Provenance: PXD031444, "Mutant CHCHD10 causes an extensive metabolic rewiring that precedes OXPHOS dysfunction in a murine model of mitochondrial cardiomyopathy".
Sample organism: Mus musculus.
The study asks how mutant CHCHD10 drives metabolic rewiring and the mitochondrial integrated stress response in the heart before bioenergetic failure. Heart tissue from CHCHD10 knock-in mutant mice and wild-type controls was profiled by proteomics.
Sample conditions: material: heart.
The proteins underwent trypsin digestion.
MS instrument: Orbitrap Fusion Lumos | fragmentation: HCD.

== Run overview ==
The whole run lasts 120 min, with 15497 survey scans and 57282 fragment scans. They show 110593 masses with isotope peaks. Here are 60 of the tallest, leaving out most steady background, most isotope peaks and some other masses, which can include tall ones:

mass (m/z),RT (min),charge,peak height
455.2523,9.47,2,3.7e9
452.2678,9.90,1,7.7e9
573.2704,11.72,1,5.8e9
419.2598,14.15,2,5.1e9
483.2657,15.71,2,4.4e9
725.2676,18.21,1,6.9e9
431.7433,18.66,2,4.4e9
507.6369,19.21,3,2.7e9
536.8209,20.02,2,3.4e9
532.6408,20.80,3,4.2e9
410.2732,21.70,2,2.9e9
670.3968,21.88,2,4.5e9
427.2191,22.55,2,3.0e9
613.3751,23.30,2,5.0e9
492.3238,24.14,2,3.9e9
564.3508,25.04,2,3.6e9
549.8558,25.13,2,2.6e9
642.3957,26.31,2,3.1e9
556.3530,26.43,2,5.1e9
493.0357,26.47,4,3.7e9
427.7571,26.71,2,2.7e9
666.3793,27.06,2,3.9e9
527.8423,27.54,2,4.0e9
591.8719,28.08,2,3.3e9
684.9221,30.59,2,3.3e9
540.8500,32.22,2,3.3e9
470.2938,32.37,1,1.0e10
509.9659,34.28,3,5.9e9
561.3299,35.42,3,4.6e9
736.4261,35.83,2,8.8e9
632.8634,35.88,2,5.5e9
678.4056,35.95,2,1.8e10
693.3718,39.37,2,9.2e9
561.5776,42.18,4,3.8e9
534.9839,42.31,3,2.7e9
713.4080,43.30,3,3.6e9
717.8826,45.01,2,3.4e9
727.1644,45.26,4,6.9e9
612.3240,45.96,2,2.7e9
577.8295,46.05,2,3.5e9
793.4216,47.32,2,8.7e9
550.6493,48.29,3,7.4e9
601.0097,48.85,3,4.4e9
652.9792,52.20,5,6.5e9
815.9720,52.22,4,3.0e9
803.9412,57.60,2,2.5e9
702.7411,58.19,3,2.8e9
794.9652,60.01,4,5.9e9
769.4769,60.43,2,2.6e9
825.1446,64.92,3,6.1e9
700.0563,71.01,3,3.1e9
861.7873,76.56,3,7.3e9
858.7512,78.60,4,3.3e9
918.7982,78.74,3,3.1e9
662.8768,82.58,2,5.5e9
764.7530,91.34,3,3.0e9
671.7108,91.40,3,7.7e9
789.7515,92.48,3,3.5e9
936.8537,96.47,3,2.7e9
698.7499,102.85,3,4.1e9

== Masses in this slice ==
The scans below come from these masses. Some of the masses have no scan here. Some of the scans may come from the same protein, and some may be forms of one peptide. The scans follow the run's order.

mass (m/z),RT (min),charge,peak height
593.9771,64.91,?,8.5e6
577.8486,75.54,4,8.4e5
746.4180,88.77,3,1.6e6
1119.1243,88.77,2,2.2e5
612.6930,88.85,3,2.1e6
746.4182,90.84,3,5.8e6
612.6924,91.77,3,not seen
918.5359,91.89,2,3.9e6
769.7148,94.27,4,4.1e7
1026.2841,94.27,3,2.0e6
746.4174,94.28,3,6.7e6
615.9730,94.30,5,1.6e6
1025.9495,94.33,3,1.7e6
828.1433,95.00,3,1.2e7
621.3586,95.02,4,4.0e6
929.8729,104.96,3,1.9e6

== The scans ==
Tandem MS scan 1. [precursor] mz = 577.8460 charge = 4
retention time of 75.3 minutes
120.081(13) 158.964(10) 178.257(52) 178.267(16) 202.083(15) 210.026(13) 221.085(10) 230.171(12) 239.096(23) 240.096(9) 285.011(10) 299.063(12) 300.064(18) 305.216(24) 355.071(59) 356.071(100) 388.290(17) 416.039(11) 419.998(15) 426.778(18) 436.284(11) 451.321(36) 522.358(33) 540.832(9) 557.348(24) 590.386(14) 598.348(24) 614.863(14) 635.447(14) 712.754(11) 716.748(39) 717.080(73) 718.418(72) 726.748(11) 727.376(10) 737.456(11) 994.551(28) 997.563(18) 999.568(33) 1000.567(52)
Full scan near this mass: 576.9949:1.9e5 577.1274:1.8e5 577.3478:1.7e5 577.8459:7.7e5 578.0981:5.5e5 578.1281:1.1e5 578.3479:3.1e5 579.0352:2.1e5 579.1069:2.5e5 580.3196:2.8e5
Fragment assignments: 451.321: y1; 522.358: y2; 635.447: y3; 557.348: y7²⁺; 614.863: y8²⁺; 426.778: b2²⁺; 540.832: b4²⁺; 598.348: b5²⁺; 305.216: intact tag
Candidates:
  (tmtpro)-K(tmtpro)DIDDLELTLAK(tmtpro) plus a sodium ion in place of a proton (+21.982 Da), site not determined: fairly high
Source protein: Myosin-6 (Myh6, Q02566) (or a close relative)

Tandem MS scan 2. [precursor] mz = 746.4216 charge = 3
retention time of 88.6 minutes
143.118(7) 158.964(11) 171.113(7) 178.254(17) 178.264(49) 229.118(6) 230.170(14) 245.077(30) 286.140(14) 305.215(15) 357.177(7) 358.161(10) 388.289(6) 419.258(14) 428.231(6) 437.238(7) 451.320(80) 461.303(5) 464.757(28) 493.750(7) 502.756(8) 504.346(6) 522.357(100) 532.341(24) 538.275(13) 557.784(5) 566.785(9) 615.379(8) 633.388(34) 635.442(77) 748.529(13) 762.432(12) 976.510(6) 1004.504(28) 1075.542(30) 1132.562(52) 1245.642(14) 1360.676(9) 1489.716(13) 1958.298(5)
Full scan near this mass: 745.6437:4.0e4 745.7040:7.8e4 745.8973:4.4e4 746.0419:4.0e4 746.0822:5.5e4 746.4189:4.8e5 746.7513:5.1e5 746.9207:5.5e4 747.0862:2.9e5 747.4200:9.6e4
Fragment assignments: 451.320: y1; 522.357: y2; 635.442: y3; 748.529: y4; 419.258: b1; 532.341: b2; 633.388: b3; 762.432: b4; 1004.504: b6; 1075.542: b7; 1132.562: b8; 1245.642: b9; 1360.676: b10; 1489.716: b11; 615.379: b3-H2O; 504.346: a2; 976.510: a6; 143.118: int. GL-CO; 171.113: int. GL; 229.118: int. LD; 245.077: int. DE; 286.140: int. GLD; 357.177: int. AGLD; 358.161: int. LDE; 305.215: intact tag
Candidates:
  (tmtpro)-NLTEE(-h2o)MAGLDEIIAK(tmtpro): fairly high
Source protein: Myosin-6 (Myh6, Q02566)

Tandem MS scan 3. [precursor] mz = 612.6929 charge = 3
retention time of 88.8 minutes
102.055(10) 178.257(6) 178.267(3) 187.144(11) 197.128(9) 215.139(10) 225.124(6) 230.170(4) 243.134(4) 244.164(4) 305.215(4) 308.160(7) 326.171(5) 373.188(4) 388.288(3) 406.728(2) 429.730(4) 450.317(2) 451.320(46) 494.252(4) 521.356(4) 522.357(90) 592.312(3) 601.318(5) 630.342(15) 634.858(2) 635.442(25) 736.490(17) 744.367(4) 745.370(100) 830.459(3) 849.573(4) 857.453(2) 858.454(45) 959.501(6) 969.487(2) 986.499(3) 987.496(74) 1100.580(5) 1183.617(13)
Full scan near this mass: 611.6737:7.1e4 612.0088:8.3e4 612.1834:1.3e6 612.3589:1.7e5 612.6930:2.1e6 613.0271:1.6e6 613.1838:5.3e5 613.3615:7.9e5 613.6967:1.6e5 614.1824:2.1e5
Fragment assignments: 451.320: y1; 522.357: y2; 635.442: y3; 736.490: y4; 849.573: y5; 630.342: b3; 745.370: b4; 858.454: b5; 987.496: b6; 1100.580: b7; 969.487: b6-H2O; 1183.617: b8-H2O; 830.459: a5; 959.501: a6; 187.144: int. LT-CO; 197.128: int. LT-H2O; 215.139: int. LT; 225.124: int. LE-H2O; 243.134: int. LE; 102.055: imm(E); 305.215: intact tag
Candidates:
  (tmtpro)-D(-h2o)IDDLELTLAK(tmtpro): low
  (tmtpro)-DID(-h2o)DLELTLAK(tmtpro): low
The site of the modification is ambiguous.
Source protein: Myosin-6 (Myh6, Q02566) (or a close relative)

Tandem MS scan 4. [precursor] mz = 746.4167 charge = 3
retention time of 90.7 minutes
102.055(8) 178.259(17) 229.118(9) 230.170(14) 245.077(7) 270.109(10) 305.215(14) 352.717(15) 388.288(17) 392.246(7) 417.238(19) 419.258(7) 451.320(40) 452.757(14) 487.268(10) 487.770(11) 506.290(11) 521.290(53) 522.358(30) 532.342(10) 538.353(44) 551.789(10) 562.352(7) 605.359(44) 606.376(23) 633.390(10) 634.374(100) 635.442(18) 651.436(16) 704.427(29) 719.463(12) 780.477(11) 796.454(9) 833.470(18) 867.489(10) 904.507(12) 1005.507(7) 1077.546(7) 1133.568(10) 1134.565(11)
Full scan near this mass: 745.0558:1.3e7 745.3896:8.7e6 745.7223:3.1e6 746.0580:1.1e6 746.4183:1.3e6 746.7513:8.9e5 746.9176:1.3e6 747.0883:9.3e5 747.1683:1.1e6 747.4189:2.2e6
Fragment assignments: 451.320: y1; 522.358: y2; 635.442: y3; 419.258: b1; 532.342: b2; 633.390: b3; 102.055: imm(E); 305.215: intact tag
Candidates:
  (tmtpro)-NLTEEMAGLD(-h2o)EIIAK(tmtpro): very low
  (tmtpro)-NLTEEMAGLDE(-h2o)IIAK(tmtpro): very low
  (tmtpro)-NLTEE(-h2o)MAGLDEIIAK(tmtpro): very low
  (tmtpro)-NLTE(-h2o)EMAGLDEIIAK(tmtpro): very low
The site of the modification is ambiguous.
Source protein: Myosin-6 (Myh6, Q02566), if the peptide is right

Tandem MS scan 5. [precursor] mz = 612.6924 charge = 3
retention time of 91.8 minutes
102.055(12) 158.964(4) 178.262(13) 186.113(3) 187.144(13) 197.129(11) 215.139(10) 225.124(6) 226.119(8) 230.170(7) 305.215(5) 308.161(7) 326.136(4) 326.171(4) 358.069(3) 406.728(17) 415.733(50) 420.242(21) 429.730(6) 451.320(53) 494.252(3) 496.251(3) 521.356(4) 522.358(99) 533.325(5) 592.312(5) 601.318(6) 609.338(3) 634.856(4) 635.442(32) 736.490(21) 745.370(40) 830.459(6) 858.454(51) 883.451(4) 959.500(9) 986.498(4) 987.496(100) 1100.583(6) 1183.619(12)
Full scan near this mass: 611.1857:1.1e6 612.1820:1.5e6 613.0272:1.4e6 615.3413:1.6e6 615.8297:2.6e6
Fragment assignments: 451.320: y1; 522.358: y2; 635.442: y3; 736.490: y4; 420.242: b1; 533.325: b2; 745.370: b4; 858.454: b5; 987.496: b6; 1100.583: b7; 1183.619: b8-H2O; 830.459: a5; 959.500: a6; 187.144: int. LT-CO; 197.129: int. LT-H2O; 215.139: int. LT; 326.136: int. ID(-h2o)D; 102.055: imm(E); 305.215: intact tag
Candidates:
  (tmtpro)-DID(-h2o)DLELTLAK(tmtpro): low
  (tmtpro)-DIDD(-h2o)LELTLAK(tmtpro): low
The site of the modification is ambiguous.
Source protein: Myosin-6 (Myh6, Q02566) (or a close relative)

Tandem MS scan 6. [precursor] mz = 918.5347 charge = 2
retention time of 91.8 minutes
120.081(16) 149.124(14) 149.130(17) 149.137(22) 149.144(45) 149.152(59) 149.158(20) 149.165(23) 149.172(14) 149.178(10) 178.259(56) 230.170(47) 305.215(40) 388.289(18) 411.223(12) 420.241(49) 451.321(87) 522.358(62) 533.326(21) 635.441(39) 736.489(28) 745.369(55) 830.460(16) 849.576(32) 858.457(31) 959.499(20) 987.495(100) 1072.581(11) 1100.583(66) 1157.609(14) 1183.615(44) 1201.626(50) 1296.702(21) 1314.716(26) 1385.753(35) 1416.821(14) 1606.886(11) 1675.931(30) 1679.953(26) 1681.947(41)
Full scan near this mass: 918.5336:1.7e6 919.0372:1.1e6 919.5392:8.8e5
Fragment assignments: 451.321: y1; 522.358: y2; 635.441: y3; 736.489: y4; 849.576: y5; 1416.821: y10; 420.241: b1; 533.326: b2; 745.369: b4; 858.457: b5; 987.495: b6; 1100.583: b7; 1201.626: b8; 1314.716: b9; 1385.753: b10; 1183.615: b8-H2O; 1296.702: b9-H2O; 830.460: a5; 959.499: a6; 1072.581: a7; 305.215: intact tag
Candidates:
  (tmtpro)-DID(-h2o)DLELTLAK(tmtpro): low
  (tmtpro)-DIDD(-h2o)LELTLAK(tmtpro): low
The site of the modification is ambiguous.
Source protein: Myosin-6 (Myh6, Q02566) (or a close relative)

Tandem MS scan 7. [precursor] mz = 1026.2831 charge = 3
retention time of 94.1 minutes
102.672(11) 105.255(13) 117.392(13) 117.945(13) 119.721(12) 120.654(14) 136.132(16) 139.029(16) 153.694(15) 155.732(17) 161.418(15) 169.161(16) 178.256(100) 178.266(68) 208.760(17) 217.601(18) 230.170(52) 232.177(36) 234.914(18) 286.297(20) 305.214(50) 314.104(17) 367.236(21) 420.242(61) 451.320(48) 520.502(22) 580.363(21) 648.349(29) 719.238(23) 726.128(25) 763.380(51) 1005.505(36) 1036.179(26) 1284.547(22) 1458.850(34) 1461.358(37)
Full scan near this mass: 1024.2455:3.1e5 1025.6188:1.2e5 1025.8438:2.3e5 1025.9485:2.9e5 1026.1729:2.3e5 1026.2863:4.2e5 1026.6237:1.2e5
Fragment assignments: 451.320: y1; 580.363: y2; 1036.179: y10²⁺; 420.242: b1; 648.349: b3; 763.380: b4; 1005.505: b6; 305.214: intact tag
Candidates:
  (tmtpro)-DIDDLELTLAK(tmtpro)VEK(tmtpro)EK(tmtpro) selected as M+1: fairly high
Source protein: Myosin-6 (Myh6, Q02566) (or a close relative)

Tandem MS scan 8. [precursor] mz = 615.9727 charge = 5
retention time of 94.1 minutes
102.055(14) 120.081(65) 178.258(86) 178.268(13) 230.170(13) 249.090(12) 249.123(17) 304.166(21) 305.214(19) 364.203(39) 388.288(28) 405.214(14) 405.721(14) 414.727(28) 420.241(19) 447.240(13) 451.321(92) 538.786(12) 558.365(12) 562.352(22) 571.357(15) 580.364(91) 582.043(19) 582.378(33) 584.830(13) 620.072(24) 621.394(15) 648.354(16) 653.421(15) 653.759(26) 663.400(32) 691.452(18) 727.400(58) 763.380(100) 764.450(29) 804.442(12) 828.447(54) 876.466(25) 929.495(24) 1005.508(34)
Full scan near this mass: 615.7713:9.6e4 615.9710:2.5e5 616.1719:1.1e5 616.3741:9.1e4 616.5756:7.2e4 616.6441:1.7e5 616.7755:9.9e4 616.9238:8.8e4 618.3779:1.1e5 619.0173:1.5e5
Fragment assignments: 451.321: y1; 580.364: y2; 571.357: y4²⁺; 558.365: y6³⁺; 582.043: y7³⁺; 653.421: y9³⁺; 420.241: b1; 648.354: b3; 763.380: b4; 876.466: b5; 1005.508: b6; 562.352: y2-H2O; 102.055: imm(E); 305.214: intact tag; 582.378: y7³⁺ isotope; 653.759: y9³⁺ isotope
Candidates:
  (tmtpro)-DIDDLELTLAK(tmtpro)VEK(tmtpro)EK(tmtpro): high
Source protein: Myosin-6 (Myh6, Q02566) (or a close relative)

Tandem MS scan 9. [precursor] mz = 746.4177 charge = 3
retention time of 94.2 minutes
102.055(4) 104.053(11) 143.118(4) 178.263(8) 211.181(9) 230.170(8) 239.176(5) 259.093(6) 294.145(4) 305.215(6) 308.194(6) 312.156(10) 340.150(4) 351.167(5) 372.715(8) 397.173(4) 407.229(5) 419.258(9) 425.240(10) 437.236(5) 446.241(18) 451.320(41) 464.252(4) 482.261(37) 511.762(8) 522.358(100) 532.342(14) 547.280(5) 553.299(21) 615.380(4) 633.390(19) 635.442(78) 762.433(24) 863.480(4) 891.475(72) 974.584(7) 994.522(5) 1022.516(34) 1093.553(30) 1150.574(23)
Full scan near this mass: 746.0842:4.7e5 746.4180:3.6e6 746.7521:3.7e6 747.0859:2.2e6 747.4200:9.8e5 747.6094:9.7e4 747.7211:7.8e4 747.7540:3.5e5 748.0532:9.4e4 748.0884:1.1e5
The same precursor as scan 2, but 6 min later. A modification may sit on another residue here, which would move the fragments between the two sites. The peaks in common include that scan's b1, b2, b3, b4, y1, y2 and y3.
Fragment assignments: 451.320: y1; 522.358: y2; 635.442: y3; 974.584: y6; 419.258: b1; 532.342: b2; 633.390: b3; 762.433: b4; 891.475: b5; 1022.516: b6; 1093.553: b7; 1150.574: b8; 615.380: b3-H2O; 863.480: a5; 994.522: a6; 259.093: int. EE; 340.150: int. LD(-h2o)E; 397.173: int. GLD(-h2o)E; 102.055: imm(E); 104.053: imm(M); 305.215: intact tag
Candidates:
  (tmtpro)-NLTEEMAGLD(-h2o)EIIAK(tmtpro): low
  (tmtpro)-NLTEEMAGLDE(-h2o)IIAK(tmtpro): very low
The site of the modification is ambiguous.
Source protein: Myosin-6 (Myh6, Q02566)

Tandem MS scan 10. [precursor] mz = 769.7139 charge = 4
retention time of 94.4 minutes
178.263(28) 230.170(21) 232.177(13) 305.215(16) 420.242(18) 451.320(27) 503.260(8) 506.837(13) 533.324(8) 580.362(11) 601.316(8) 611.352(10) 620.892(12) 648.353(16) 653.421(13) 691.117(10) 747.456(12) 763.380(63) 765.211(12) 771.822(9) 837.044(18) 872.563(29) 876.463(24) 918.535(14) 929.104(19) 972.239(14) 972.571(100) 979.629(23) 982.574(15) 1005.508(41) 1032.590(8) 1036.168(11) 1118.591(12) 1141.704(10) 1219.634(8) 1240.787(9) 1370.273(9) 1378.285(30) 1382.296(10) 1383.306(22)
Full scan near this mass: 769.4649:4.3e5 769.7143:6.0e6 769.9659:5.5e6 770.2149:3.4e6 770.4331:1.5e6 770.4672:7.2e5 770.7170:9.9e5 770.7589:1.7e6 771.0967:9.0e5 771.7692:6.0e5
Same neutral mass as scan 8, at another charge and at about the same time. Shared peaks include that scan's b1, b3, b4, b5, b6, y1, y2 and y9³⁺.
Fragment assignments: 451.320: y1; 580.362: y2; 506.837: y3²⁺; 1141.704: y4; 1240.787: y5; 620.892: y5²⁺; 837.044: y6²⁺; 872.563: y7²⁺; 929.104: y8²⁺; 979.629: y9²⁺; 653.421: y9³⁺; 1036.168: y10²⁺; 691.117: y10³⁺; 771.822: y12³⁺; 420.242: b1; 533.324: b2; 648.353: b3; 763.380: b4; 876.463: b5; 1005.508: b6; 1118.591: b7; 1219.634: b8; 918.535: b11²⁺; 1032.590: b13²⁺; 765.211: precursor-H2O⁴⁺; 305.215: intact tag
Candidates:
  (tmtpro)-DIDDLELTLAK(tmtpro)VEK(tmtpro)EK(tmtpro): high
Source protein: Myosin-6 (Myh6, Q02566) (or a close relative)

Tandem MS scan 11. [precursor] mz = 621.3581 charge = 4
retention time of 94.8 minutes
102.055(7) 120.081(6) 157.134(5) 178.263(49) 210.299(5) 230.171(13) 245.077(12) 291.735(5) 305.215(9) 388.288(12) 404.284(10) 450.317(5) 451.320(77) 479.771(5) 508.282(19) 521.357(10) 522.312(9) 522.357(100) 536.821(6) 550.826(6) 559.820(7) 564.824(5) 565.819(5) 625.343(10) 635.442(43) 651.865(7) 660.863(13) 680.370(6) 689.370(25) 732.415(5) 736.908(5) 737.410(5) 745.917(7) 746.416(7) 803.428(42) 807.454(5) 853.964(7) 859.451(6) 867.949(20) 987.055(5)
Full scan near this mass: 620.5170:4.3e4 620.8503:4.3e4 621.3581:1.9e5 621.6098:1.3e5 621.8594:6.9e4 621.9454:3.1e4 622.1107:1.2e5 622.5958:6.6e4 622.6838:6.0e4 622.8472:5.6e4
Compared with scan 2, this peptide measures about 245.16 Da heavier. Shared peaks include scan 2's y1, y2 and y3.
Fragment assignments: 451.320: y1; 522.357: y2; 635.442: y3; 559.820: b7²⁺; 625.343: b8²⁺; 660.863: b9²⁺; 689.370: b10²⁺; 745.917: b11²⁺; 803.428: b12²⁺; 867.949: b13²⁺; 680.370: b10-H2O²⁺; 736.908: b11-H2O²⁺; 245.077: int. DE; 102.055: imm(E); 305.215: intact tag; 737.410: b11-H2O²⁺ isotope; 746.416: b11²⁺ isotope
Candidates:
  VK(tmtpro)NLTEEMAGLDEIIAK(tmtpro): high
Source protein: Myosin-6 (Myh6, Q02566)

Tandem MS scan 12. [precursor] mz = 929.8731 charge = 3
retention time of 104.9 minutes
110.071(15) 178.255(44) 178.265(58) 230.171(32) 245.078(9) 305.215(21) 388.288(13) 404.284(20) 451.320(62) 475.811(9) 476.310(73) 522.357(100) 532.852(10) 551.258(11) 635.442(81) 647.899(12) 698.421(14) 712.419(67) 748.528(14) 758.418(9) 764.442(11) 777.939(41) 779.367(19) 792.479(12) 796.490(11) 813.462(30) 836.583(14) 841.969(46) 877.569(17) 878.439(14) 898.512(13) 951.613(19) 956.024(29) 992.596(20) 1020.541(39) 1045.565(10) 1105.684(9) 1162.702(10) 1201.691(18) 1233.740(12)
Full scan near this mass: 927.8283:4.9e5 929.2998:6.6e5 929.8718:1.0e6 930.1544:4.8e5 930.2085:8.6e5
Relative to scan 11, this peptide measures about 305.19 Da heavier. The peaks in common include scan 11's y1, y2 and y3. Moved by the same mass, divided by the ion's charge: scan 11's b7²⁺ to 712.419, b8²⁺ to 777.939, b9²⁺ to 813.462, b10²⁺ to 841.969, b11²⁺ to 898.512.
Fragment assignments: 451.320: y1; 522.357: y2; 635.442: y3; 748.528: y4; 877.569: y5; 992.596: y6; 1105.684: y7; 1162.702: y8; 1233.740: y9; 404.284: b1; 836.583: b2; 951.613: b3; 476.310: b3²⁺; 532.852: b4²⁺; 647.899: b6²⁺; 712.419: b7²⁺; 777.939: b8²⁺; 813.462: b9²⁺; 841.969: b10²⁺; 898.512: b11²⁺; 956.024: b12²⁺; 1020.541: b13²⁺; 245.078: int. DE; 305.215: intact tag
Candidates:
  (tmtpro)-VK(tmtpro)N(deam)LTEEMAGLDEIIAK(tmtpro): high
Source protein: Myosin-6 (Myh6, Q02566)

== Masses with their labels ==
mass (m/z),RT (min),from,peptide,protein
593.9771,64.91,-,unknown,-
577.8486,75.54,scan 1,"(tmtpro)-K(tmtpro)DIDDLELTLAK(tmtpro) plus a sodium ion in place of a proton (+21.982 Da), site not determined",Myh6 (or a close relative)
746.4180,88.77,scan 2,(tmtpro)-NLTEE(-h2o)MAGLDEIIAK(tmtpro),Myh6
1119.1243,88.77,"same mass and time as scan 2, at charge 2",(tmtpro)-NLTEE(-h2o)MAGLDEIIAK(tmtpro),Myh6
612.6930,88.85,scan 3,(tmtpro)-D(-h2o)IDDLELTLAK(tmtpro) (site uncertain),Myh6 (or a close relative)
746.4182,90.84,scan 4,(tmtpro)-NLTEEMAGLD(-h2o)EIIAK(tmtpro) (only a guess),"Myh6, if the peptide is right"
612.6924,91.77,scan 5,(tmtpro)-DID(-h2o)DLELTLAK(tmtpro) (site uncertain),Myh6 (or a close relative)
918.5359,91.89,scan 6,(tmtpro)-DID(-h2o)DLELTLAK(tmtpro) (site uncertain),Myh6 (or a close relative)
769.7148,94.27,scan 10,(tmtpro)-DIDDLELTLAK(tmtpro)VEK(tmtpro)EK(tmtpro),Myh6 (or a close relative)
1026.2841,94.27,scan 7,(tmtpro)-DIDDLELTLAK(tmtpro)VEK(tmtpro)EK(tmtpro) selected as M+1,Myh6 (or a close relative)
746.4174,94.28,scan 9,(tmtpro)-NLTEEMAGLD(-h2o)EIIAK(tmtpro) (site uncertain),Myh6
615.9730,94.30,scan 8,(tmtpro)-DIDDLELTLAK(tmtpro)VEK(tmtpro)EK(tmtpro),Myh6 (or a close relative)
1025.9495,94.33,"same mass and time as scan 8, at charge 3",(tmtpro)-DIDDLELTLAK(tmtpro)VEK(tmtpro)EK(tmtpro),Myh6 (or a close relative)
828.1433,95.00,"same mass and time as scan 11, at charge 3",VK(tmtpro)NLTEEMAGLDEIIAK(tmtpro),Myh6
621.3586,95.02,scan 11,VK(tmtpro)NLTEEMAGLDEIIAK(tmtpro),Myh6
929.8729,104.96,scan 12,(tmtpro)-VK(tmtpro)N(deam)LTEEMAGLDEIIAK(tmtpro),Myh6

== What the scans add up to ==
- Scans 1, 2, 3, 5, 6, 7, 8, 9, 10, 11 and 12: 5 peptides of Myosin-6 (Myh6, Q02566). These scans cover residues 954-970 and 977-993 of its 1938 residues. 3 of the peptides could also come from a close relative. Scan 4 may belong here too.